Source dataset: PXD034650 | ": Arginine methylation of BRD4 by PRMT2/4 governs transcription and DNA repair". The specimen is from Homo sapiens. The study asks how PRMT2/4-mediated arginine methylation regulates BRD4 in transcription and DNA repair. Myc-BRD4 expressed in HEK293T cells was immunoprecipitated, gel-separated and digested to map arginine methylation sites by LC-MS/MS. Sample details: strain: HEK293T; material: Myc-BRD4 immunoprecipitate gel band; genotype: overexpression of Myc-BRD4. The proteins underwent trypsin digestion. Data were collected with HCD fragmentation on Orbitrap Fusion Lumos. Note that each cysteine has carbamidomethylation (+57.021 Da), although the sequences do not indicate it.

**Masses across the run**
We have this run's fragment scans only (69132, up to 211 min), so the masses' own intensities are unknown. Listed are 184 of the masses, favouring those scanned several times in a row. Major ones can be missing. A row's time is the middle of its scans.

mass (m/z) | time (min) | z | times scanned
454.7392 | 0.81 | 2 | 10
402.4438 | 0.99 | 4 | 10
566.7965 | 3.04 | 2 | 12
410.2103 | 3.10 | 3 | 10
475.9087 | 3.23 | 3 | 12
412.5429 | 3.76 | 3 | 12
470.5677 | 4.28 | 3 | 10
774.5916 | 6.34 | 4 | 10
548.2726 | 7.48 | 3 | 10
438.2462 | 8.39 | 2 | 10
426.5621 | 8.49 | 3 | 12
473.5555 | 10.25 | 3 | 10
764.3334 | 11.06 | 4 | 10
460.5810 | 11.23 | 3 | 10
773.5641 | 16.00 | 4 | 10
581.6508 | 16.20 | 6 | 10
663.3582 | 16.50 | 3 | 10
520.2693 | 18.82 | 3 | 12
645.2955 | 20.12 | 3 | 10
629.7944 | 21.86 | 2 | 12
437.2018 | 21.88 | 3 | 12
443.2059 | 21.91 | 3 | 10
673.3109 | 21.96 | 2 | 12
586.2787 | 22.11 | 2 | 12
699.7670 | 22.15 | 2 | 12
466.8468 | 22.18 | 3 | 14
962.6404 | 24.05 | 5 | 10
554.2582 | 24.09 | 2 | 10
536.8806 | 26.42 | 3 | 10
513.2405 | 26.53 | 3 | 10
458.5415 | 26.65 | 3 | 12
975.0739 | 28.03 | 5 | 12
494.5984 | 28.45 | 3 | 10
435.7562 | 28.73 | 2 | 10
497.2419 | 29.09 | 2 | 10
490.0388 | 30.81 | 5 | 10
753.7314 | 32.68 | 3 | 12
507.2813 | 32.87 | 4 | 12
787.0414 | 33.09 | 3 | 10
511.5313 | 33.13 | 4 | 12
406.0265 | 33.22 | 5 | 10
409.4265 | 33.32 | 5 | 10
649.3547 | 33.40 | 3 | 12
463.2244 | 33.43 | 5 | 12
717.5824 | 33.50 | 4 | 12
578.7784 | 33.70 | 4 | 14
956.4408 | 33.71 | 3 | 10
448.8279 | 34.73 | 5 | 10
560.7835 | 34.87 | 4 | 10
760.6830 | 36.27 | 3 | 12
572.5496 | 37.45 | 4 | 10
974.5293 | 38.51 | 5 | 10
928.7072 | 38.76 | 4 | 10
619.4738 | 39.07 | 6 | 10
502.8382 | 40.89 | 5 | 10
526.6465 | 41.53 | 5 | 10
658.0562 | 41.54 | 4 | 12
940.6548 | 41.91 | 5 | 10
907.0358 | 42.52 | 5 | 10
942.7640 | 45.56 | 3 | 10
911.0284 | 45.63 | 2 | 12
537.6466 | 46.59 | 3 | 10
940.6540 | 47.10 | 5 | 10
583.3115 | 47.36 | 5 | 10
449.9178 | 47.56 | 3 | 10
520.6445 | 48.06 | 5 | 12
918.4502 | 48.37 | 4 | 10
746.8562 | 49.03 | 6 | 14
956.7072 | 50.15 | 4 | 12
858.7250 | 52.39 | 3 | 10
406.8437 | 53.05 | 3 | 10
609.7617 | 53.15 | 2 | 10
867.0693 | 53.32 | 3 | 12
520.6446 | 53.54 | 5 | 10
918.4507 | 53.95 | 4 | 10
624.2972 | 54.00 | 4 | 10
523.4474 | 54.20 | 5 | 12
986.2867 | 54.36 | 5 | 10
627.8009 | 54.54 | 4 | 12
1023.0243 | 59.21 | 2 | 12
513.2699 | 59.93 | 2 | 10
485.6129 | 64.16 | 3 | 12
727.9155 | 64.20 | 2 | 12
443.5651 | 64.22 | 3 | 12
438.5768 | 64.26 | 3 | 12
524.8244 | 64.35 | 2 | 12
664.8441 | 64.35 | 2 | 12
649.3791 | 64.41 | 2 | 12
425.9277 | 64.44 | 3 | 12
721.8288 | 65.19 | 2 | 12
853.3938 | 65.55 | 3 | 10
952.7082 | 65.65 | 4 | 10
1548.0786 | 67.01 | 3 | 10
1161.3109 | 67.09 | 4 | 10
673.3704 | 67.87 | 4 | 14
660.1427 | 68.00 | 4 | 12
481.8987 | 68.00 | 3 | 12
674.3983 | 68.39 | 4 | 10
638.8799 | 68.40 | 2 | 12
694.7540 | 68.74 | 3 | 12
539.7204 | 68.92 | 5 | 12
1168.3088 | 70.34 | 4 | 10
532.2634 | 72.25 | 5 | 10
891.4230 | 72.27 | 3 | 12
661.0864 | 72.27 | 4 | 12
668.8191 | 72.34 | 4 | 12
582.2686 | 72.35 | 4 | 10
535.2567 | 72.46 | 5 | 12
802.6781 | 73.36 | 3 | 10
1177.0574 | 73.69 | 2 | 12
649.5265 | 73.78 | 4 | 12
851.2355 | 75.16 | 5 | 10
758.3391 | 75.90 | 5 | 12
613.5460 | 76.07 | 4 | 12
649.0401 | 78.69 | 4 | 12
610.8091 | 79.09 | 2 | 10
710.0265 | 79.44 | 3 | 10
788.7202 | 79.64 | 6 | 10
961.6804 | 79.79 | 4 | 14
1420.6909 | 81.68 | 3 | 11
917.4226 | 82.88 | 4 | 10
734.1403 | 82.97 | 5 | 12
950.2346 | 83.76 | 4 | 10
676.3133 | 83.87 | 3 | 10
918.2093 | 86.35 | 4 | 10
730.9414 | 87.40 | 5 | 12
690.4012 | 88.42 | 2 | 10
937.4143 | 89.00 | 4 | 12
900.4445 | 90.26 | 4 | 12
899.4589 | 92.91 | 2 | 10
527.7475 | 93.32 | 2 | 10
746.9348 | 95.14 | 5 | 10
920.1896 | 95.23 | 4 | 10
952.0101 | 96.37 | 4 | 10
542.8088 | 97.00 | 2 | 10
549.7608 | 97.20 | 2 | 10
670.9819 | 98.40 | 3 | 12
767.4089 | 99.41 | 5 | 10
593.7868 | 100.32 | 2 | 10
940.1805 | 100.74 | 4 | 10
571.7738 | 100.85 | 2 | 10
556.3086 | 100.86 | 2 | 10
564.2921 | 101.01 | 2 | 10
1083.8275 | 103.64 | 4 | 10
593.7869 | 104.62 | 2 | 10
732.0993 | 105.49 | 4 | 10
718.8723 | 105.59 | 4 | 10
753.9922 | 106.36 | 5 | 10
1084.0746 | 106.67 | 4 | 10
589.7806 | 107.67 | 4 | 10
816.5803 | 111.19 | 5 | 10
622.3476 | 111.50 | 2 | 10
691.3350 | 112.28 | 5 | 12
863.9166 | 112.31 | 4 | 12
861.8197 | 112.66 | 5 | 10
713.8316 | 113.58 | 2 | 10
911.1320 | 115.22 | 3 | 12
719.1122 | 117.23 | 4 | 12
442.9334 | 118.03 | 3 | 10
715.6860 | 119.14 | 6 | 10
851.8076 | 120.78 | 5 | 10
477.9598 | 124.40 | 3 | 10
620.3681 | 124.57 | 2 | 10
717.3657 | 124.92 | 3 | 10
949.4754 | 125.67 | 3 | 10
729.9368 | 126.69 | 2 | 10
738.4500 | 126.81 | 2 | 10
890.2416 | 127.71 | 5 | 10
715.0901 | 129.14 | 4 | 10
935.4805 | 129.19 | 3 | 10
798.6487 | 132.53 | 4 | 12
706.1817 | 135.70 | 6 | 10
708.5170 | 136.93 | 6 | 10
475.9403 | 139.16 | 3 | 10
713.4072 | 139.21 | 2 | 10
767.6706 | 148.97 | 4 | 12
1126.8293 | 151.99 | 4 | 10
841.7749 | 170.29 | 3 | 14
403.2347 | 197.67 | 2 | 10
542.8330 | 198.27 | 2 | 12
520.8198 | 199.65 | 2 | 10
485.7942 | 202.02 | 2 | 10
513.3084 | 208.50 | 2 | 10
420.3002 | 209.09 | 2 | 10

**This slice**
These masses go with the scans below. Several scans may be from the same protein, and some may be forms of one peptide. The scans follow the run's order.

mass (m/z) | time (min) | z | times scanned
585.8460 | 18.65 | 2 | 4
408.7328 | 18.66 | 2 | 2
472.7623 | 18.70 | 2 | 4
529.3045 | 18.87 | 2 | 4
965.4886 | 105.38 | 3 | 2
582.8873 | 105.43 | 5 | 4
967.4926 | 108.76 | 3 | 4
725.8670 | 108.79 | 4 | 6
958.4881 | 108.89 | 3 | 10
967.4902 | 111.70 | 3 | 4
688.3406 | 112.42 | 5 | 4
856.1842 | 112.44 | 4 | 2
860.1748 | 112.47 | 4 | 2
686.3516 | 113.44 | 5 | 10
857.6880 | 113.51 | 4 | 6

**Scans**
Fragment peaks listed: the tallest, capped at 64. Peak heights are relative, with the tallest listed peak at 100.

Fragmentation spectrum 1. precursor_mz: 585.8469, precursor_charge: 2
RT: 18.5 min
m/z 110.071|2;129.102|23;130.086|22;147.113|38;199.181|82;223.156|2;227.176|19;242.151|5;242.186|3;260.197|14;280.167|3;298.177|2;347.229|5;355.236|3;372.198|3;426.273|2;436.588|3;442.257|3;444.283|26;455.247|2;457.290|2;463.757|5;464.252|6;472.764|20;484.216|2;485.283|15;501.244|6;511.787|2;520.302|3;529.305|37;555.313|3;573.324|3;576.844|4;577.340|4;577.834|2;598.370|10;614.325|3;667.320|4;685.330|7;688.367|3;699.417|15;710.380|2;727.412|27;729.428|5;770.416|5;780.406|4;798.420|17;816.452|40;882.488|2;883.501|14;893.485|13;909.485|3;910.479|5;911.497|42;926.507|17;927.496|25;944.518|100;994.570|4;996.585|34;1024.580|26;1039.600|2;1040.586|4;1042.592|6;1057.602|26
Ion assignments: y1 147.113, y2 260.197, y3 347.229, y4 444.283, y5 573.324, y6 729.428, y7 816.452, y8 944.518, y8++ 472.764, y9 1057.602, y9++ 529.305, b2 227.176, b3 355.236, b5 598.370, b6 727.412, b8 911.497, b9 1024.580, y1-H2O 129.102, y1-NH3 130.086, y2-H2O 242.186, y4-H2O 426.273, y5-H2O 555.313, y8-H2O 926.507, y8-NH3 927.496, y8-H2O++ 463.757, y8-NH3++ 464.252, y9-H2O 1039.600, y9-H2O++ 520.302, b6-NH3 710.380, b8-H2O 893.485, a2 199.181, a6 699.417, a8 883.501, a9 996.585, prec-H2O++ 576.844, int. IQ 242.151, int. PSL-H2O 280.167, int. PSL 298.177, int. QSR 372.198, int. IQSR 485.283, int. QSRE 501.244, prec-H2O++ isotope 577.340
Candidate: IIQSREPSLK (prob. 99%)

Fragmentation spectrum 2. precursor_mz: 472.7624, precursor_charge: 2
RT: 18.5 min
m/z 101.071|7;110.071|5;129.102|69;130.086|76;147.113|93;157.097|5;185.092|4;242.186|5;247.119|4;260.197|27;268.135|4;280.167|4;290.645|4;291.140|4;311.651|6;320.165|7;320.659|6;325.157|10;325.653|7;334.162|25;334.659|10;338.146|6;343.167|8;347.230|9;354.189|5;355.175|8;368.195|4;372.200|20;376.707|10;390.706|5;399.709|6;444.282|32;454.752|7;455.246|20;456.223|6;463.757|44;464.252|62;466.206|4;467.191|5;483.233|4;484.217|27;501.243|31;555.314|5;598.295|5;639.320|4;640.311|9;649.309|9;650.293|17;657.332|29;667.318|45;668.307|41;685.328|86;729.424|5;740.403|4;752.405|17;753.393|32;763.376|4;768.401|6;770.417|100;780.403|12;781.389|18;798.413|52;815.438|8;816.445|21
Against scan 1, the neutral mass is about 226.17 Da lighter. The peaks in common include that scan's y1, y2, y3, y4 and y6. Shifted by that mass: that scan's b5 to 372.200 (b3 here), b6 to 501.243 (b4 here), b8 to 685.328 (b6 here), b9 to 798.413 (b7 here).
Ion assignments: y1 147.113, y2 260.197, y3 347.230, y4 444.282, y6 729.424, b3 372.200, b4 501.243, b5 598.295, b6 685.328, b6++ 343.167, b7 798.413, b7++ 399.709, y1-H2O 129.102, y1-NH3 130.086, y2-H2O 242.186, y5-H2O 555.314, b3-H2O 354.189, b3-NH3 355.175, b4-H2O 483.233, b4-NH3 484.217, b5-H2O++ 290.645, b5-NH3++ 291.140, b6-H2O 667.318, b6-NH3 668.307, b6-H2O++ 334.162, b7-H2O 780.403, b7-NH3 781.389, b7-H2O++ 390.706, a1 101.071, a6 657.332, a7 770.417, prec-H2O++ 463.757, prec-NH3++ 464.252, int. PS-CO 157.097, int. PS 185.092
Candidate: QSREPSLK (prob. 99%)

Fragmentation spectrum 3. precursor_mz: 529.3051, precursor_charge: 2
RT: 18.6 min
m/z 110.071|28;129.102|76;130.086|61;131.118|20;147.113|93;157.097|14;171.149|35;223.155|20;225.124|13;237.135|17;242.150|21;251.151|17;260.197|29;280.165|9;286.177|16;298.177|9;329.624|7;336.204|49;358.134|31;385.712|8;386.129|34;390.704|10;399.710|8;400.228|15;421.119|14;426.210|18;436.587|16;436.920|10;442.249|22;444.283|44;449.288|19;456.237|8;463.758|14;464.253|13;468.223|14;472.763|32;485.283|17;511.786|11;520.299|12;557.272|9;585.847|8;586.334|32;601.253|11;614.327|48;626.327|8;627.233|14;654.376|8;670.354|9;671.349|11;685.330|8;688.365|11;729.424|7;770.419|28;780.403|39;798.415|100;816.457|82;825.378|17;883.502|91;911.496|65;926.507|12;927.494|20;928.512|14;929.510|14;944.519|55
Relative to scan 1, this peptide measures about 113.08 Da lighter. The peaks in common include scan 1's y1, y2, y4, y6, y7, y8 and y8++. Shifted by that mass: scan 1's b3 to 242.150 (b2 here), b5 to 485.283 (b4 here), b6 to 614.327 (b5 here), b8 to 798.415 (b7 here), b9 to 911.496 (b8 here).
Ion assignments: y1 147.113, y2 260.197, y4 444.283, y6 729.424, y7 816.457, y8 944.519, y8++ 472.763, b2 242.150, b4 485.283, b5 614.327, b7 798.415, b7++ 399.710, b8 911.496, y1-H2O 129.102, y1-NH3 130.086, y8-H2O 926.507, y8-NH3 927.494, y8-H2O++ 463.758, y8-NH3++ 464.253, b2-NH3 225.124, b7-H2O 780.403, b7-H2O++ 390.704, a5 586.334, a7 770.419, a8 883.502, prec-H2O++ 520.299, int. PSL-H2O 280.165, int. PSL 298.177
Candidate: IQSREPSLK (prob. 99%)

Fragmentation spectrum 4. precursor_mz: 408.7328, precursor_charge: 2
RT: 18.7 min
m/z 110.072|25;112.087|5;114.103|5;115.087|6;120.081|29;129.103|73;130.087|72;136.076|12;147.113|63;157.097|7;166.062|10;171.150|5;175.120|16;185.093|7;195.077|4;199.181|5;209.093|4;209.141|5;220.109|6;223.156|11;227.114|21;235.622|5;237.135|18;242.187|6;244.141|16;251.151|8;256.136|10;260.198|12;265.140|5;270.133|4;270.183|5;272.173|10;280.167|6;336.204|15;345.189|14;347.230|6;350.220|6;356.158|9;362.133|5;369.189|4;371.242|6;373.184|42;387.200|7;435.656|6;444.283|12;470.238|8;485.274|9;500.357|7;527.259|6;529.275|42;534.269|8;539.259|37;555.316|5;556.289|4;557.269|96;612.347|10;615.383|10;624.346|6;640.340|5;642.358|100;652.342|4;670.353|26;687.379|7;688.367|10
Against scan 2, the neutral mass is about 128.06 Da lighter. Recurring here: scan 2's y1, y2, y3 and y4. Moved by the same mass: scan 2's b3 to 244.141 (b2 here), b4 to 373.184 (b3 here), b5 to 470.238 (b4 here), b6 to 557.269 (b5 here), b7 to 670.353 (b6 here).
Ion assignments: y1 147.113, y2 260.198, y3 347.230, y4 444.283, b2 244.141, b3 373.184, b4 470.238, b4++ 235.622, b5 557.269, b6 670.353, y1-H2O 129.103, y1-NH3 130.087, y2-H2O 242.187, y5-H2O 555.316, b2-NH3 227.114, b3-NH3 356.158, b5-H2O 539.259, b5-H2O++ 270.133, b6-H2O 652.342, a3 345.189, a5 529.275, a6 642.358, int. PS-CO 157.097, int. PS 185.093, imm(R-NH3) 112.087
Candidate: SREPSLK (prob. 98%)

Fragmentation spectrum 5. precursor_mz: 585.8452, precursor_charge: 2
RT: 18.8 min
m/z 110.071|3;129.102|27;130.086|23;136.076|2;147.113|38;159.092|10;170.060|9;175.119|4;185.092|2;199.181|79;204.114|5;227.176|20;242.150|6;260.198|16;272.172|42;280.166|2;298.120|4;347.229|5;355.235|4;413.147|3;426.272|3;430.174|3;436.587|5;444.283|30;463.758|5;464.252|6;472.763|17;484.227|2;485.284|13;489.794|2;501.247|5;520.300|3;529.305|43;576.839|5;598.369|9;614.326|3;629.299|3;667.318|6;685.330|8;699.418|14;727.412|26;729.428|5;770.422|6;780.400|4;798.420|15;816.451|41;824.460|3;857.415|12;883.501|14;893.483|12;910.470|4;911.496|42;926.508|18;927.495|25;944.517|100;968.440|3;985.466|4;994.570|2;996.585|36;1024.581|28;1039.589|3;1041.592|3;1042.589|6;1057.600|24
Same precursor as scan 1 and at about the same time. Shared peaks include scan 1's y3, y4, y6, y7, y8, y8++, y9 and y9++.
Ion assignments: y1 147.113, y2 260.198, y3 347.229, y4 444.283, y6 729.428, y7 816.451, y8 944.517, y8++ 472.763, y9 1057.600, y9++ 529.305, b2 227.176, b3 355.235, b5 598.369, b6 727.412, b7 824.460, b8 911.496, b9 1024.581, y1-H2O 129.102, y1-NH3 130.086, y4-H2O 426.272, y8-H2O 926.508, y8-NH3 927.495, y8-H2O++ 463.758, y8-NH3++ 464.252, y9-H2O 1039.589, y9-H2O++ 520.300, b8-H2O 893.483, a2 199.181, a6 699.418, a8 883.501, a9 996.585, prec-H2O++ 576.839, int. PS 185.092, int. IQ 242.150, int. IQSR 485.284
Candidate: IIQSREPSLK (prob. 99%)

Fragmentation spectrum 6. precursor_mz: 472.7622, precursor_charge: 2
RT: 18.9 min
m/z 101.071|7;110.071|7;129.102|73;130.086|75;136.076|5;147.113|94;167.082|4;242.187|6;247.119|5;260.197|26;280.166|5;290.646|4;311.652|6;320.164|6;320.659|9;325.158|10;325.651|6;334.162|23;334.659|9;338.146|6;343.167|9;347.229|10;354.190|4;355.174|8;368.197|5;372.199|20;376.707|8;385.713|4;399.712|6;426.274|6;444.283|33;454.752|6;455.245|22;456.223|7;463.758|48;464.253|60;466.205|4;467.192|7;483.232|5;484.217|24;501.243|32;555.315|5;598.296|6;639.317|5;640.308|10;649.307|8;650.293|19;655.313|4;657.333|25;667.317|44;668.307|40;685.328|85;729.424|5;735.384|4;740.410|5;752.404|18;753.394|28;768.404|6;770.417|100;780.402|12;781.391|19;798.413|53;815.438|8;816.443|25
Same precursor as scan 2 and at about the same time. Shared peaks include that scan's b6++, b7, b7++, y1, y2, y3, y4 and y6.
Ion assignments: y1 147.113, y2 260.197, y3 347.229, y4 444.283, y6 729.424, b3 372.199, b4 501.243, b5 598.296, b6 685.328, b6++ 343.167, b7 798.413, b7++ 399.712, y1-H2O 129.102, y1-NH3 130.086, y2-H2O 242.187, y4-H2O 426.274, y5-H2O 555.315, b3-H2O 354.190, b3-NH3 355.174, b4-H2O 483.232, b4-NH3 484.217, b5-H2O++ 290.646, b6-H2O 667.317, b6-NH3 668.307, b6-H2O++ 334.162, b7-H2O 780.402, b7-NH3 781.391, a1 101.071, a6 657.333, a7 770.417, prec-H2O++ 463.758, prec-NH3++ 464.253
Candidate: QSREPSLK (prob. 99%)

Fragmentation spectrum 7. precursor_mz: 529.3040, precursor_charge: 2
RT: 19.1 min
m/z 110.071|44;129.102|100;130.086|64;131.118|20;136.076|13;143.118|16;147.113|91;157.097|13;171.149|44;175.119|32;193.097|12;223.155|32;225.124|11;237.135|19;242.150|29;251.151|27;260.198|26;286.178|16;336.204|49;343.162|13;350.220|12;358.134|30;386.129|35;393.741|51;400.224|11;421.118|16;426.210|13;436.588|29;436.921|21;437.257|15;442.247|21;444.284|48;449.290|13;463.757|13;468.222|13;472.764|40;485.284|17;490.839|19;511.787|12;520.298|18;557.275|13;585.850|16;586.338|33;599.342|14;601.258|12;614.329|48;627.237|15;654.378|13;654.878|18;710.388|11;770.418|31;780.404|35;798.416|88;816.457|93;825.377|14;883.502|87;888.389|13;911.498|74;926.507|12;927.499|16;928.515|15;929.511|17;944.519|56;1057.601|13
The same precursor as scan 3 and at about the same time. Recurring here: that scan's b7, b8, y1, y2, y4, y7, y8 and y8++.
Ion assignments: y1 147.113, y2 260.198, y4 444.284, y7 816.457, y8 944.519, y8++ 472.764, b2 242.150, b4 485.284, b5 614.329, b7 798.416, b8 911.498, y1-H2O 129.102, y1-NH3 130.086, y7-NH3++ 400.224, y8-H2O 926.507, y8-NH3 927.499, y8-H2O++ 463.757, b2-NH3 225.124, b7-H2O 780.404, a7 770.418, a8 883.502, prec-H2O++ 520.298, prec 1057.601
Candidate: IQSREPSLK (prob. 99%)

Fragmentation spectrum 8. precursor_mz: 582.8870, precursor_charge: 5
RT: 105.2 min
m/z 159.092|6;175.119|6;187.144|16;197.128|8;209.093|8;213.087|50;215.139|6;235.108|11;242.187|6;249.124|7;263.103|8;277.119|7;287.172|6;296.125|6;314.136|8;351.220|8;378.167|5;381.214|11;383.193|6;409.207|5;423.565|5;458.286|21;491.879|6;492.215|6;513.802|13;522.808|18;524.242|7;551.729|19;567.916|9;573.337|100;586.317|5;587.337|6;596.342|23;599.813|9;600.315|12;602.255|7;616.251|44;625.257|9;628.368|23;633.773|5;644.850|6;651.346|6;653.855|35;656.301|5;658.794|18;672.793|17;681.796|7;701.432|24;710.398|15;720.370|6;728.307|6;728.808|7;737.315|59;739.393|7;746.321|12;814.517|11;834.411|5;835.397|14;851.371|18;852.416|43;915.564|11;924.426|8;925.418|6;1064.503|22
Ion assignments: y1 175.119, y5 573.337, y5++ 287.172, y6 701.432, y6++ 351.220, y7 814.517, y8 915.564, y8++ 458.286, y9++ 522.808, y10++ 596.342, y11++ 653.855, y12++ 710.398, b3 314.136, b11++ 625.257, b12++ 681.796, b13++ 746.321, y9-H2O++ 513.802, y10-H2O++ 587.337, y11-H2O++ 644.850, b2-H2O 209.093, b3-H2O 296.125, b4-H2O 409.207, b6-H2O 651.346, b8-H2O 852.416, b10-H2O++ 551.729, b11-H2O++ 616.251, b12-H2O++ 672.793, b13-H2O++ 737.315, b15-H2O++ 851.371, int. TL-CO 187.144, int. TL-H2O 197.128, int. TL 215.139, int. DF-CO 235.108, int. LK 242.187, int. FE-CO 249.124, int. DF 263.103, int. FE 277.119, int. FET 378.167
Candidate: EPSLKNSNPDEIEIDFETLKPSTLR plus a calcium ion in place of two protons (+37.947 Da), site not determined (prob. 90%)

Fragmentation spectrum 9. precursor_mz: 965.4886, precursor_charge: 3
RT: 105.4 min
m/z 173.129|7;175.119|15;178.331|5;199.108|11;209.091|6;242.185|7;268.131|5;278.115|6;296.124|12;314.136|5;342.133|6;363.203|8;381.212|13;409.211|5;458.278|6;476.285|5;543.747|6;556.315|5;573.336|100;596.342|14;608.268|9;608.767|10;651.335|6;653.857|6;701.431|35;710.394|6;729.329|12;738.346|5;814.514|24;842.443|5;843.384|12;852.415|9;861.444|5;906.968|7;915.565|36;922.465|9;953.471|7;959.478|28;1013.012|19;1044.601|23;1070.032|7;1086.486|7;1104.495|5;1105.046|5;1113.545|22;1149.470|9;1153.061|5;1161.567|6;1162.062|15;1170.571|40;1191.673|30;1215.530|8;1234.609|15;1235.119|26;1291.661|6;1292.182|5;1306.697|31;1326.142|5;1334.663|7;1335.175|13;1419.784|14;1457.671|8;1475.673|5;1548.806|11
Against scan 8, the neutral mass is about 15.95 Da lighter. The peaks in common include scan 8's y5, y6, y7, y8, y8++, y10++, y11++ and y12++. Shifted by that mass, divided by the ion's charge: scan 8's b13++ to 738.346.
Ion assignments: y1 175.119, y4 476.285, y5 573.336, y6 701.431, y7 814.514, y8 915.565, y8++ 458.278, y9 1044.601, y10 1191.673, y10++ 596.342, y11 1306.697, y11++ 653.857, y12 1419.784, y12++ 710.394, y13 1548.806, y15++ 906.968, y17++ 1013.012, y18++ 1070.032, y19++ 1113.545, y20++ 1170.571, y21++ 1234.609, y23++ 1334.663, y24+++ 922.465, b3 314.136, b13 1475.673, b13++ 738.346, b20++ 1161.567, y5-NH3 556.315, y19-NH3++ 1105.046, y20-NH3++ 1162.062, y23-NH3++ 1326.142, b2-H2O 209.091, b3-H2O 296.124, b4-H2O 409.211, b6-H2O 651.335, b8-H2O 852.415, b11-H2O 1215.530, b11-H2O++ 608.268, b11-NH3++ 608.767, b13-H2O 1457.671, b13-H2O++ 729.329, b15-H2O++ 843.384, b20-NH3++ 1153.061, a2 199.108, prec-H2O+++ 959.478, int. LK 242.185, y21++ isotope 1235.119, y23++ isotope 1335.175
Candidate: EPSLKNSNPDEIEIDFETLKPSTLR + a sodium ion in place of a proton (+21.982 Da) (site open) (prob. 90%)

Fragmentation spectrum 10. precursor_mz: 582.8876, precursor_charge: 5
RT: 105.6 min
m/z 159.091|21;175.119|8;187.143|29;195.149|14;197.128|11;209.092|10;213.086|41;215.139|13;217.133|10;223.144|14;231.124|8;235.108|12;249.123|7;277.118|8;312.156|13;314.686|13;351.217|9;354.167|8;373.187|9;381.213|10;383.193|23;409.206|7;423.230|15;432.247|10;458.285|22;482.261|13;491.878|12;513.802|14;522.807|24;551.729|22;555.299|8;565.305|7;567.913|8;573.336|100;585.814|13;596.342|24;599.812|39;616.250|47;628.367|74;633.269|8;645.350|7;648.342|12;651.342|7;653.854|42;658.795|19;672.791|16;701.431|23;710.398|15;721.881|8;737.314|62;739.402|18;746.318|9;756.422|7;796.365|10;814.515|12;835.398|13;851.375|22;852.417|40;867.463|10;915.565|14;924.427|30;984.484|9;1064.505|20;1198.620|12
Ion assignments: y1 175.119, y5 573.336, y6 701.431, y6++ 351.217, y7 814.515, y8 915.565, y8++ 458.285, y9++ 522.807, y10++ 596.342, y11++ 653.854, y12++ 710.398, b13++ 746.318, y9-H2O++ 513.802, b2-H2O 209.092, b4-H2O 409.206, b6-H2O 651.342, b8-H2O 852.417, b10-H2O++ 551.729, b11-H2O++ 616.250, b12-H2O++ 672.791, b13-H2O++ 737.314, b15-H2O++ 851.375, int. TL-CO 187.143, int. TL-H2O 197.128, int. TL 215.139, int. FE-CO 249.123, int. FE 277.118
Candidate: EPSLKNSNPDEIEIDFETLKPSTLR with a calcium ion in place of two protons (+37.947 Da); the site is not settled (prob. 40%)

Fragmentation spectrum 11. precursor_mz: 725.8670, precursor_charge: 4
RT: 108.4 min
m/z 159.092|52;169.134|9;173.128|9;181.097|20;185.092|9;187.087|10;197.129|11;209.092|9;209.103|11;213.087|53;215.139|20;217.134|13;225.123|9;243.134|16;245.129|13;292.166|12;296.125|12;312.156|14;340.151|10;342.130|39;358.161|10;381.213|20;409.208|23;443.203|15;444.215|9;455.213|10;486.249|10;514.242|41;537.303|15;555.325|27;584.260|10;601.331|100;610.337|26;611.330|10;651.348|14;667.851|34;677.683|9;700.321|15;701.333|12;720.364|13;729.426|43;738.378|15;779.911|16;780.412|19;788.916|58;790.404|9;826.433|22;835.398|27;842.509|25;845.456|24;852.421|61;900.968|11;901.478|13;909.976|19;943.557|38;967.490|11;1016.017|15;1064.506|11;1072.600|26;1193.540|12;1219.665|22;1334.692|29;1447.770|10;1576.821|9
Ion assignments: y5 601.331, y6 729.426, y7 842.509, y8 943.557, y9 1072.600, y10 1219.665, y10++ 610.337, y11 1334.692, y11++ 667.851, y12 1447.770, y13 1576.821, y13++ 788.916, y14++ 845.456, y15++ 909.976, y17++ 1016.017, y17+++ 677.683, b9 967.490, y5-H2O++ 292.166, y13-H2O++ 779.911, y15-H2O++ 900.968, b2-H2O 209.092, b3-H2O 296.125, b4-H2O 409.208, b5-H2O 537.303, b6-H2O 651.348, b7-H2O 738.378, b8-H2O 852.421, b10-H2O 1064.506, b11-H2O 1193.540, int. PS 185.092, int. TL-H2O 197.129, int. PD 213.087, int. TL 215.139, int. EI-H2O 225.123, int. EI 243.134, int. DEI-H2O 340.151, int. PDE 342.130, int. DEI 358.161, int. PDEI 455.213, int. PDEIE 584.260, y13-H2O++ isotope 780.412, y15-H2O++ isotope 901.478
Candidate: EPSLKNSNPDEIEIDFETLKPS[+27.9949]TLR (prob. 55%); alternatively EPSLKNSNPDEIEIDFETLKPST[+27.9949]LR (prob. 30%)
Positional isomers that this scan does not fully resolve.

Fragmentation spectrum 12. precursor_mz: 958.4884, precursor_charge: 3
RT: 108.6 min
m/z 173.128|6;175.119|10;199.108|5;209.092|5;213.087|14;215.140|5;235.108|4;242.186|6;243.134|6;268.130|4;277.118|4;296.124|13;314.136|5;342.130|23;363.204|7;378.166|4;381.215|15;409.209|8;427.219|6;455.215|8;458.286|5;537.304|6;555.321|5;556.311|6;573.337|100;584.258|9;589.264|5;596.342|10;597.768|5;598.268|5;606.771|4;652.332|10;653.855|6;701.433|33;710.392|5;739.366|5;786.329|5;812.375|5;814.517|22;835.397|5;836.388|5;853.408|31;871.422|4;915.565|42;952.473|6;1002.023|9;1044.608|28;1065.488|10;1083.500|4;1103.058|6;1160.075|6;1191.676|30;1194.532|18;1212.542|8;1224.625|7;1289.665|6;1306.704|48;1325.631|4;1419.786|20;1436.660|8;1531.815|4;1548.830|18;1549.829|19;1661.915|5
Relative to scan 9, this peptide measures about 21.00 Da lighter. Recurring here: scan 9's y9, y10, y10++, y11, y11++, y12, y12++ and y13. Shifted by that mass, divided by the ion's charge: that scan's y19++ to 1103.058, y20++ to 1160.075.
Ion assignments: y1 175.119, y5 573.337, y6 701.433, y7 814.517, y8 915.565, y8++ 458.286, y9 1044.608, y10 1191.676, y10++ 596.342, y11 1306.704, y11++ 653.855, y12 1419.786, y12++ 710.392, y13 1548.830, y14 1661.915, y17++ 1002.023, y19++ 1103.058, y20++ 1160.075, b3 314.136, b4 427.219, b8 871.422, b10 1083.500, b11 1212.542, b11++ 606.771, b12 1325.631, y5-NH3 556.311, y13-NH3 1531.815, b2-H2O 209.092, b3-H2O 296.124, b4-H2O 409.209, b5-H2O 537.304, b6-NH3 652.332, b7-NH3 739.366, b8-H2O 853.408, b10-H2O 1065.488, b11-H2O 1194.532, b11-H2O++ 597.768, b13-H2O 1436.660, a2 199.108, int. N[+0.9840]P 213.087, int. TL 215.140, int. LK 242.186, int. EI 243.134, int. FE 277.118, int. PDE 342.130, int. FET 378.166, int. PDEI 455.215, int. PDEIE 584.258, b11-H2O++ isotope 598.268, y13 isotope 1549.829
Candidate: EPSLKNSN[+0.9840]PDEIEIDFETLKPSTLR (prob. 80%); alternatively EPSLKN[+0.9840]SNPDEIEIDFETLKPSTLR (prob. 20%)
Positional isomers that this scan does not fully resolve.

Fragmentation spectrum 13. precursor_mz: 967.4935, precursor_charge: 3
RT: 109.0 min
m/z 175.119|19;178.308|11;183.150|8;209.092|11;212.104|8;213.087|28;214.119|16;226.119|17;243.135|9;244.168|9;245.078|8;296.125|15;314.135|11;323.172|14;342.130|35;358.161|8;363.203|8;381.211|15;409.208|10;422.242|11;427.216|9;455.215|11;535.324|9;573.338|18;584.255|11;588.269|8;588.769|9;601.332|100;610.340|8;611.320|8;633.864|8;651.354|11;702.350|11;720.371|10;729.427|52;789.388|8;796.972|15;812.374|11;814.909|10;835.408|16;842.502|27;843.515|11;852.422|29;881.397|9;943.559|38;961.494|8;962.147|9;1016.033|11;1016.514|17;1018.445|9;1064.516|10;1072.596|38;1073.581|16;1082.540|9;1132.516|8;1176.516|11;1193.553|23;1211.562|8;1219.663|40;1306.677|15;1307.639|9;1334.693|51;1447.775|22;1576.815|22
Ion assignments: y1 175.119, y5 601.332, y6 729.427, y7 842.502, y8 943.559, y9 1072.596, y10 1219.663, y10++ 610.340, y11 1334.693, y12 1447.775, y13 1576.815, y17++ 1016.033, b3 314.135, b4 427.216, b11 1211.562, b2-H2O 209.092, b3-H2O 296.125, b4-H2O 409.208, b6-H2O 651.354, b8-H2O 852.422, b10-H2O 1064.516, b11-H2O 1193.553, prec-H2O+++ 961.494, int. NP 212.104, int. PD 213.087, int. EI 243.135, int. DE 245.078, int. PDE 342.130, int. DEI 358.161, int. PDEI 455.215, int. PDEIE 584.255
Candidate: EPSLKNSNPDEIEIDFETLKPS[+27.9949]TLR (prob. 40%); alternatively EPSLKNSNPDEIEIDFETLKPST[+27.9949]LR (prob. 25%); alternatively EPSLKNSNPDEIEIDFETLK[+27.9949]PSTLR (prob. 20%)
Positional isomers that this scan does not fully resolve.

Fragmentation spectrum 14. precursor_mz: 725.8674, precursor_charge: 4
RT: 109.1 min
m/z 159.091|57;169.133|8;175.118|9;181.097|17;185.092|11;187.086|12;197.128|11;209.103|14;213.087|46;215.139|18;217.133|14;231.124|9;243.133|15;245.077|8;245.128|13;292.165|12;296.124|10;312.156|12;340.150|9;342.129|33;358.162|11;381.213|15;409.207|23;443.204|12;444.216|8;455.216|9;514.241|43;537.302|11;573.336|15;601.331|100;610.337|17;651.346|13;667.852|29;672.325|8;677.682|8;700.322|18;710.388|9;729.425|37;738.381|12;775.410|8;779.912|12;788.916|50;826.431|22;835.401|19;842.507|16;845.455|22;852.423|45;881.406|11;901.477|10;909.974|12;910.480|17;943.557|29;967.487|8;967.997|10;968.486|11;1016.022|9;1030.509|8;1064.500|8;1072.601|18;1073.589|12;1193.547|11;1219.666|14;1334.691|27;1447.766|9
Compared with scan 9, this peptide measures about 6.00 Da heavier. Shared peaks include scan 9's y1. Shifted by that mass, divided by the ion's charge: scan 9's y15++ to 909.974, y17++ to 1016.022.
Ion assignments: y1 175.118, y5 601.331, y6 729.425, y7 842.507, y8 943.557, y9 1072.601, y10 1219.666, y10++ 610.337, y11 1334.691, y11++ 667.852, y12 1447.766, y13++ 788.916, y14++ 845.455, y15++ 909.974, y17++ 1016.022, y17+++ 677.682, b9 967.487, y5-H2O++ 292.165, y13-H2O++ 779.912, b3-H2O 296.124, b4-H2O 409.207, b5-H2O 537.302, b6-H2O 651.346, b7-H2O 738.381, b8-H2O 852.423, b10-H2O 1064.500, b11-H2O 1193.547, int. PS 185.092, int. TL-H2O 197.128, int. PD 213.087, int. TL 215.139, int. EI 243.133, int. DE 245.077, int. DEI-H2O 340.150, int. PDE 342.129, int. DEI 358.162, int. PDEI 455.216, y15++ isotope 910.480
Candidate: EPSLKNSNPDEIEIDFETLKPS[+27.9949]TLR (prob. 55%); alternatively EPSLKNSNPDEIEIDFETLKPST[+27.9949]LR (prob. 35%)
Positional isomers that this scan does not fully resolve.

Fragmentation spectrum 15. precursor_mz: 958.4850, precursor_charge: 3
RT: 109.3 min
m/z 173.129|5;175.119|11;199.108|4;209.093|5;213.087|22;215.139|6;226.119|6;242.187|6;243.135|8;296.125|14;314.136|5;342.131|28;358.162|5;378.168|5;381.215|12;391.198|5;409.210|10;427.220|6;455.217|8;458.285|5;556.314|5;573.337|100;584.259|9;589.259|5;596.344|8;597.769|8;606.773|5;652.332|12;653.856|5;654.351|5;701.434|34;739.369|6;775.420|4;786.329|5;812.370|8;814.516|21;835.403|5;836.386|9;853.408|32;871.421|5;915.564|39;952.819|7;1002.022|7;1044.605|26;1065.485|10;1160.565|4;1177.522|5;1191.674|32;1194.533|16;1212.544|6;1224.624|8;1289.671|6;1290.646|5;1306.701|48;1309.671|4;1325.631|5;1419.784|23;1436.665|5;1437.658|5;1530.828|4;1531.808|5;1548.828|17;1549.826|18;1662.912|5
Against scan 9, the neutral mass is about 21.01 Da lighter. Recurring here: that scan's y8++, y9, y10, y10++, y11, y11++, y12 and y13.
Ion assignments: y1 175.119, y5 573.337, y6 701.434, y7 814.516, y8 915.564, y8++ 458.285, y9 1044.605, y10 1191.674, y10++ 596.344, y11 1306.701, y11++ 653.856, y12 1419.784, y13 1548.828, y17++ 1002.022, b3 314.136, b4 427.220, b8 871.421, b11 1212.544, b11++ 606.773, b12 1325.631, y5-NH3 556.314, y11-NH3 1289.671, y13-H2O 1530.828, y13-NH3 1531.808, b2-H2O 209.093, b3-H2O 296.125, b4-H2O 409.210, b6-H2O 652.332, b7-H2O 739.369, b8-H2O 853.408, b10-H2O 1065.485, b11-H2O 1194.533, b11-H2O++ 597.769, b13-H2O 1436.665, a2 199.108, prec-NH3+++ 952.819, int. PD 213.087, int. TL 215.139, int. LK 242.187, int. EI 243.135, int. PDE 342.131, int. DEI 358.162, int. FET 378.168, int. PDEI 455.217, int. PDEIE 584.259, y11++ isotope 654.351, b13-H2O isotope 1437.658, y13 isotope 1549.826
Candidate: EPSLKN[+0.9840]SNPDEIEIDFETLKPSTLR (prob. 70%); alternatively EPSLKNSN[+0.9840]PDEIEIDFETLKPSTLR (prob. 30%)
Positional isomers that this scan does not fully resolve.

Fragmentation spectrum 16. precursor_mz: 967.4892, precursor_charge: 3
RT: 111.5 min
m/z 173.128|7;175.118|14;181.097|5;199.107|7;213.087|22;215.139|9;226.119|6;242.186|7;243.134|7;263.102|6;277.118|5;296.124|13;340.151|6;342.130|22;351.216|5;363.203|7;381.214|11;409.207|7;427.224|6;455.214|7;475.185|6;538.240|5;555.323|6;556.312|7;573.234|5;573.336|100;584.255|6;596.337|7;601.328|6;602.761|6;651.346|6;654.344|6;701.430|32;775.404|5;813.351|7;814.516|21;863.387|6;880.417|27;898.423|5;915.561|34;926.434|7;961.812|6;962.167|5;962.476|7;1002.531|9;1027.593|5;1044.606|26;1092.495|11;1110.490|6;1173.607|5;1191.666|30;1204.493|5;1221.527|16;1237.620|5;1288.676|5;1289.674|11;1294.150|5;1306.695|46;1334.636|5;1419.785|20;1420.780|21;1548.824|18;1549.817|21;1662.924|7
Compared with scan 9, the neutral mass is about 6.00 Da heavier. Shared peaks include scan 9's y7, y8, y9, y10, y10++, y11, y12 and y13. Shifted by that mass, divided by the ion's charge: that scan's y21++ to 1237.620.
Ion assignments: y1 175.118, y5 573.336, y6 701.430, y6++ 351.216, y7 814.516, y8 915.561, y9 1044.606, y10 1191.666, y10++ 596.337, y11 1306.695, y12 1419.785, y13 1548.824, y21++ 1237.620, y22++ 1294.150, b4 427.224, b5 555.323, b8 898.423, b10 1110.490, y5-NH3 556.312, y9-NH3 1027.593, y11-H2O 1288.676, y11-NH3 1289.674, b3-H2O 296.124, b4-H2O 409.207, b6-H2O 651.346, b8-H2O 880.417, b10-H2O 1092.495, b11-H2O 1221.527, b12-H2O 1334.636, a2 199.107, prec-NH3+++ 961.812, int. PD 213.087, int. TL 215.139, int. LK 242.186, int. EI 243.134, int. DF 263.102, int. FE 277.118, int. PDE 342.130, int. PDEI 455.214, int. PDEIE 584.255, y12 isotope 1420.780, y13 isotope 1549.817
Candidate: EPSLKNS[+27.9949]NPDEIEIDFETLKPSTLR (prob. 85%)

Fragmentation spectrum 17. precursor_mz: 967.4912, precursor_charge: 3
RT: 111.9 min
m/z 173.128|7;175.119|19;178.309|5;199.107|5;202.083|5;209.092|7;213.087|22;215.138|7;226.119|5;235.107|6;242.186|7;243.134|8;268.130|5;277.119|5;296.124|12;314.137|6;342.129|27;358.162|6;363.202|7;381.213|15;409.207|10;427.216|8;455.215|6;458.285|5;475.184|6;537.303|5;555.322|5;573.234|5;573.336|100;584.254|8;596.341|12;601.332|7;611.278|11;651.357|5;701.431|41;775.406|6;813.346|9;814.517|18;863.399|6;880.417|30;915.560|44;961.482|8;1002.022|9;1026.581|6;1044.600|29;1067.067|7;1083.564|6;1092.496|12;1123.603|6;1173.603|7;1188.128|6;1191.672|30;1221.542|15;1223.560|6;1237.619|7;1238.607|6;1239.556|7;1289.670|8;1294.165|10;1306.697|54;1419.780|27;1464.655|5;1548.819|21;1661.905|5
Same precursor as scan 16 and at about the same time. Shared peaks include scan 16's y9, y10, y10++, y11, y12, y13, y21++ and y22++.
Ion assignments: y1 175.119, y5 573.336, y6 701.431, y7 814.517, y8 915.560, y8++ 458.285, y9 1044.600, y10 1191.672, y10++ 596.341, y11 1306.697, y12 1419.780, y13 1548.819, y14 1661.905, y17++ 1002.022, y21++ 1237.619, y22++ 1294.165, b3 314.137, b4 427.216, b11 1239.556, y9-H2O 1026.581, y11-NH3 1289.670, b2-H2O 209.092, b3-H2O 296.124, b4-H2O 409.207, b5-H2O 537.303, b8-H2O 880.417, b10-H2O 1092.496, b11-H2O 1221.542, b11-H2O++ 611.278, b13-NH3 1464.655, a2 199.107, prec-H2O+++ 961.482, int. PD 213.087, int. TL 215.138, int. LK 242.186, int. EI 243.134, int. FE 277.119, int. PDE 342.129, int. DEI 358.162, int. PDEI 455.215, int. PDEIE 584.254
Candidate: EPSLKNS[+27.9949]NPDEIEIDFETLKPSTLR (prob. 85%)

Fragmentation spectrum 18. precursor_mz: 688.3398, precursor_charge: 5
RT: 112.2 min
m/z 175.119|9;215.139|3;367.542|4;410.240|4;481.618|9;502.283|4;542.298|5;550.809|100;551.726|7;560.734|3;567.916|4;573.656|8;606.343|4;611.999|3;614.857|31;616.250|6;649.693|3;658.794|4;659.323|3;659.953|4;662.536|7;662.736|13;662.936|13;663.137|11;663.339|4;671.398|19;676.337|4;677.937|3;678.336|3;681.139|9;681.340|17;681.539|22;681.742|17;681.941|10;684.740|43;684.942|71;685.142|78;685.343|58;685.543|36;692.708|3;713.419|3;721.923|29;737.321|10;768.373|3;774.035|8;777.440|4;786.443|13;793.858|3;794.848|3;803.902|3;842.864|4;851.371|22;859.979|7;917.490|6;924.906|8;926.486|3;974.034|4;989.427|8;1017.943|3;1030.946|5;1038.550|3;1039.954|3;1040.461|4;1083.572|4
Ion assignments: y1 175.119, y8++ 502.283, y9++ 550.809, y9+++ 367.542, y10++ 614.857, y10+++ 410.240, y11++ 671.398, y12++ 721.923, y12+++ 481.618, y13++ 786.443, y14++ 859.979, y14+++ 573.656, y15++ 917.490, y15+++ 611.999, y16++ 974.034, y16+++ 649.693, y17++ 1038.550, y17+++ 692.708, b10++ 560.734, y9-NH3++ 542.298, y10-NH3++ 606.343, y13-H2O++ 777.440, b10-H2O++ 551.726, b11-H2O++ 616.250, b13-H2O++ 737.321, b14-H2O++ 793.858, b15-H2O++ 851.371, b16-H2O++ 924.906, b17-H2O++ 989.427, b18-H2O++ 1039.954, prec-H2O^5 684.740, prec-NH3^5 684.942, int. TL 215.139, prec-NH3^5 isotope 685.142, prec-NH3^5 2nd isotope 685.343, prec-NH3^5 3rd isotope 685.543, b18-H2O++ isotope 1040.461
Candidate: EPSLKNSNPDEIEIDFETLKPSTLRELER plus a calcium ion in place of two protons (+37.947 Da), site not determined (prob. 40%)

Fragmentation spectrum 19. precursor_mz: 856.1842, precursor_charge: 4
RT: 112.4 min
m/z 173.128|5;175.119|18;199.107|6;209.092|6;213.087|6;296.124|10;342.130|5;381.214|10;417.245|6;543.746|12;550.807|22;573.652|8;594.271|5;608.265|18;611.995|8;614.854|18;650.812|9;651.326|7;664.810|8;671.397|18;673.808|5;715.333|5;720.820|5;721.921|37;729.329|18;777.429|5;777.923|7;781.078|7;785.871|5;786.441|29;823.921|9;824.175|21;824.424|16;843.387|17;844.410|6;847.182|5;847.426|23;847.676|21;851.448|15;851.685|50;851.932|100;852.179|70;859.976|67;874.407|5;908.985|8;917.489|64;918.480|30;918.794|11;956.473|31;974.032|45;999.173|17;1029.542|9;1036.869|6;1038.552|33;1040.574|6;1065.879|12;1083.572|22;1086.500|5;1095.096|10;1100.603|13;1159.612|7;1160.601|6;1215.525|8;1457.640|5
Ion assignments: no assignments
Candidate: none found

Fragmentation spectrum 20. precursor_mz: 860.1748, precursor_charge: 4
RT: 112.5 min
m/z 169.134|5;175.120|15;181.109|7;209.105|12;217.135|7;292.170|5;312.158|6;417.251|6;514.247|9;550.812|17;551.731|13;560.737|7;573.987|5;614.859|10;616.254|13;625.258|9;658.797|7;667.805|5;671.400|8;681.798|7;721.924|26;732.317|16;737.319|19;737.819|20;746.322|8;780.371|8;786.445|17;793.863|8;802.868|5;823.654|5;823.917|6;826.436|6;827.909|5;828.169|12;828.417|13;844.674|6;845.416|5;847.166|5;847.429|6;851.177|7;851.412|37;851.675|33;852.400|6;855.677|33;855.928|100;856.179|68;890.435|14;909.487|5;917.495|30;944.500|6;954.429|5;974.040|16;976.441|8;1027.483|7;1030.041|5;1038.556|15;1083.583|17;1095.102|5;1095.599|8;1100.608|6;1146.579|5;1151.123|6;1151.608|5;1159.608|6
Ion assignments: y1 175.120, y3 417.251, y9 1100.608, y9++ 550.812, y10++ 614.859, y11++ 671.400, y12++ 721.924, y13++ 786.445, y15++ 917.495, y16++ 974.040, y17++ 1038.556, y18++ 1095.102, b10++ 560.737, b11++ 625.258, b12++ 681.798, b13++ 746.322, b14++ 802.868, y9-NH3 1083.583, y17-NH3++ 1030.041, y19-NH3++ 1151.123, b10-H2O++ 551.731, b11-H2O++ 616.254, b13-H2O++ 737.319, b14-H2O++ 793.863, prec-H2O++++ 855.677, prec-NH3++++ 855.928, b13-H2O++ isotope 737.819, prec-NH3++++ isotope 856.179, y18++ isotope 1095.599
Candidate: EPSLKNSNPDEIEIDFETLKPSTLRELER + a calcium ion in place of two protons (+37.947 Da) (site open) (prob. 40%)

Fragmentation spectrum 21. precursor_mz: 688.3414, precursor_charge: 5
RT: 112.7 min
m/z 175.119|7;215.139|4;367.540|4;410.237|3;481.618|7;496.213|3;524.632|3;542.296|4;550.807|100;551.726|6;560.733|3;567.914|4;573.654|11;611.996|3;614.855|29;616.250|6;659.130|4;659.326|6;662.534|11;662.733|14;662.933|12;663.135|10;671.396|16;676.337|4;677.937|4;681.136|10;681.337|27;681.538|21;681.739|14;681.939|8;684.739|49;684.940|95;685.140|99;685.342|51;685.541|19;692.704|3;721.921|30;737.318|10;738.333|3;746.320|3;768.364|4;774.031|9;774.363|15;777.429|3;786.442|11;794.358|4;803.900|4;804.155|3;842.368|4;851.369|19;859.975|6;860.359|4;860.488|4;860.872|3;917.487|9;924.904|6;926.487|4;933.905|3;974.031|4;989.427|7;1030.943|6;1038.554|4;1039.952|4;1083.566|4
Ion assignments: y1 175.119, y9++ 550.807, y9+++ 367.540, y10++ 614.855, y10+++ 410.237, y11++ 671.396, y12++ 721.921, y12+++ 481.618, y13++ 786.442, y13+++ 524.632, y14++ 859.975, y14+++ 573.654, y15++ 917.487, y15+++ 611.996, y16++ 974.031, y17++ 1038.554, y17+++ 692.704, y28^5 662.534, b10++ 560.733, b13++ 746.320, b16++ 933.905, y9-NH3++ 542.296, y13-H2O++ 777.429, b10-H2O++ 551.726, b11-H2O++ 616.250, b13-H2O++ 737.318, b15-H2O++ 851.369, b16-H2O++ 924.904, b17-H2O++ 989.427, b18-H2O++ 1039.952, prec-H2O^5 684.739, prec-NH3^5 684.940, int. TL 215.139, y28^5 isotope 662.733, y28^5 2nd isotope 662.933, y28^5 3rd isotope 663.135, prec-NH3^5 isotope 685.140, prec-NH3^5 2nd isotope 685.342, prec-NH3^5 3rd isotope 685.541
Candidate: EPSLKNSNPDEIEIDFETLKPSTLRELER and a calcium ion in place of two protons (+37.947 Da), position not fixed by the fragments (prob. 40%)

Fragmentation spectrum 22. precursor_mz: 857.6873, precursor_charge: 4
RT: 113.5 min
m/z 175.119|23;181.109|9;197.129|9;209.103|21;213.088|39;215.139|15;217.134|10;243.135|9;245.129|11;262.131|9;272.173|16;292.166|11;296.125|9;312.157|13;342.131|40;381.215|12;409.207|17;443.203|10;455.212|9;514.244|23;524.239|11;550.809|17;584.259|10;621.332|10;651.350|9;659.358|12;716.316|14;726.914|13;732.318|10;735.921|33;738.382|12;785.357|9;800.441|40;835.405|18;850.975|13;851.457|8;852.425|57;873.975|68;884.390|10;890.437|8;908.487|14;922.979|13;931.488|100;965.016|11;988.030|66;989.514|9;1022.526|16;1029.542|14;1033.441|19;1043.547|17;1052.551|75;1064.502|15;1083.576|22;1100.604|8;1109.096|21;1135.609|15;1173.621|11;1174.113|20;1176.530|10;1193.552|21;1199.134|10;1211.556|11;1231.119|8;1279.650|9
Ion assignments: y1 175.119, y9 1100.604, y9++ 550.809, y12++ 735.921, y13++ 800.441, y14++ 873.975, y15++ 931.488, y15+++ 621.332, y16++ 988.030, y17++ 1052.551, y18++ 1109.096, y19++ 1173.621, y20++ 1231.119, y21++ 1279.650, b11 1211.556, y9-NH3 1083.576, y12-H2O++ 726.914, y15-NH3++ 922.979, y17-H2O++ 1043.547, b3-H2O 296.125, b4-H2O 409.207, b6-H2O 651.350, b7-H2O 738.382, b8-H2O 852.425, b10-H2O 1064.502, b11-H2O 1193.552, int. TL-H2O 197.129, int. PD 213.088, int. TL 215.139, int. EI 243.135, int. PDE 342.131, int. PDEI 455.212, int. PDEIE 584.259, y19++ isotope 1174.113
Candidate: EPSLKNSNPDEIEIDFET[+27.9949]LKPSTLRELER (prob. 25%); alternatively EPSLKNSNPDEIEIDFETLK[+27.9949]PSTLRELER (prob. 10%)
Positional isomers that this scan does not fully resolve.

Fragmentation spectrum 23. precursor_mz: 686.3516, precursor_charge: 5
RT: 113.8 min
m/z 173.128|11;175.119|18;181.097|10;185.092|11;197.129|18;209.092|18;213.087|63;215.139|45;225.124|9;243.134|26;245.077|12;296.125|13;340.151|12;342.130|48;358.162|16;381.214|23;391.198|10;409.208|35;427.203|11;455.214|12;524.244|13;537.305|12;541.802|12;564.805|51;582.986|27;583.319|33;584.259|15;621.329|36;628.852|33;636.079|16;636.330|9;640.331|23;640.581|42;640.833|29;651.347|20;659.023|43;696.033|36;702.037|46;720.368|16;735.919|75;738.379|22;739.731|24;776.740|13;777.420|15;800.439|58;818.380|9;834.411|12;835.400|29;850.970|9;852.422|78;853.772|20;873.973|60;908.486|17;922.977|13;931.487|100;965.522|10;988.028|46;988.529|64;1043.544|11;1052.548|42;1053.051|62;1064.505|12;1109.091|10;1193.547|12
Ion assignments: y1 175.119, y9++ 564.805, y10++ 628.852, y12++ 735.919, y13++ 800.439, y14++ 873.973, y14+++ 582.986, y15++ 931.487, y15+++ 621.329, y16++ 988.028, y16+++ 659.023, y17++ 1052.548, y17+++ 702.037, y18++ 1109.091, y18+++ 739.731, y15-NH3++ 922.977, y17-H2O++ 1043.544, b2-H2O 209.092, b3-H2O 296.125, b4-H2O 409.208, b5-H2O 537.305, b6-H2O 651.347, b7-H2O 738.379, b8-H2O 852.422, b8-NH3++ 427.203, b10-H2O 1064.505, b11-H2O 1193.547, int. PS 185.092, int. TL-H2O 197.129, int. PD 213.087, int. TL 215.139, int. EI-H2O 225.124, int. EI 243.134, int. DE 245.077, int. DEI-H2O 340.151, int. PDE 342.130, int. DEI 358.162, int. PDEI 455.214, int. PS[+27.9949]TLR 583.319, int. PDEIE 584.259, y16++ isotope 988.529, y17++ isotope 1053.051
Candidate: EPSLKNSNPDEIEIDFETLKPS[+27.9949]TLRELER (prob. 20%); alternatively EPSLKNSNPDEIEIDFETLKPST[+27.9949]LRELER (prob. 15%)
Positional isomers that this scan does not fully resolve.

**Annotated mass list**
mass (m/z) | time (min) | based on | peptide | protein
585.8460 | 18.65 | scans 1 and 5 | IIQSREPSLK | BRD4
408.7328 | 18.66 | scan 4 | SREPSLK | BRD4
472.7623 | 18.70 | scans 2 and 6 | QSREPSLK | BRD4
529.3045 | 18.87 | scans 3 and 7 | IQSREPSLK | BRD4
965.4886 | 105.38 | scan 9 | EPSLKNSNPDEIEIDFETLKPSTLR plus a sodium ion in place of a proton (+21.982 Da), site not determined | BRD4
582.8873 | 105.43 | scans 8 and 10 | EPSLKNSNPDEIEIDFETLKPSTLR with a calcium ion in place of two protons (+37.947 Da); the site is not settled | BRD4
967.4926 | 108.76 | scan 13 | EPSLKNSNPDEIEIDFETLKPS[+27.9949]TLR (site uncertain) | BRD4
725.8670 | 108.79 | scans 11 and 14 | EPSLKNSNPDEIEIDFETLKPS[+27.9949]TLR (site uncertain) | BRD4
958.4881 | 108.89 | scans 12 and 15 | EPSLKNSN[+0.9840]PDEIEIDFETLKPSTLR (site uncertain) | BRD4
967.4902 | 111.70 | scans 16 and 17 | EPSLKNS[+27.9949]NPDEIEIDFETLKPSTLR | BRD4
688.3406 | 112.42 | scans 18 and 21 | EPSLKNSNPDEIEIDFETLKPSTLRELER with a calcium ion in place of two protons (+37.947 Da); the site is not settled (only a guess) | BRD4, if the peptide is right
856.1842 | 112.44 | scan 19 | unassigned | -
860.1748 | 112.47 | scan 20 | EPSLKNSNPDEIEIDFETLKPSTLRELER with a calcium ion in place of two protons (+37.947 Da) (unlocalised) (only a guess) | BRD4, if the peptide is right
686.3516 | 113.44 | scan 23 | EPSLKNSNPDEIEIDFETLKPS[+27.9949]TLRELER (only a guess) | BRD4, if the peptide is right
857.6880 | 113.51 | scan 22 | EPSLKNSNPDEIEIDFET[+27.9949]LKPSTLRELER (only a guess) | BRD4, if the peptide is right

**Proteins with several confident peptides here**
- Scans 1, 2, 3, 4, 5, 6, 7, 8, 9, 11, 12, 13, 14, 15, 16 and 17: 5 peptides of Bromodomain-containing protein 4 (BRD4, O60885). These scans cover residues 636-665 of its 1362 residues. Scans 10, 18, 20, 21, 22 and 23 may belong here too.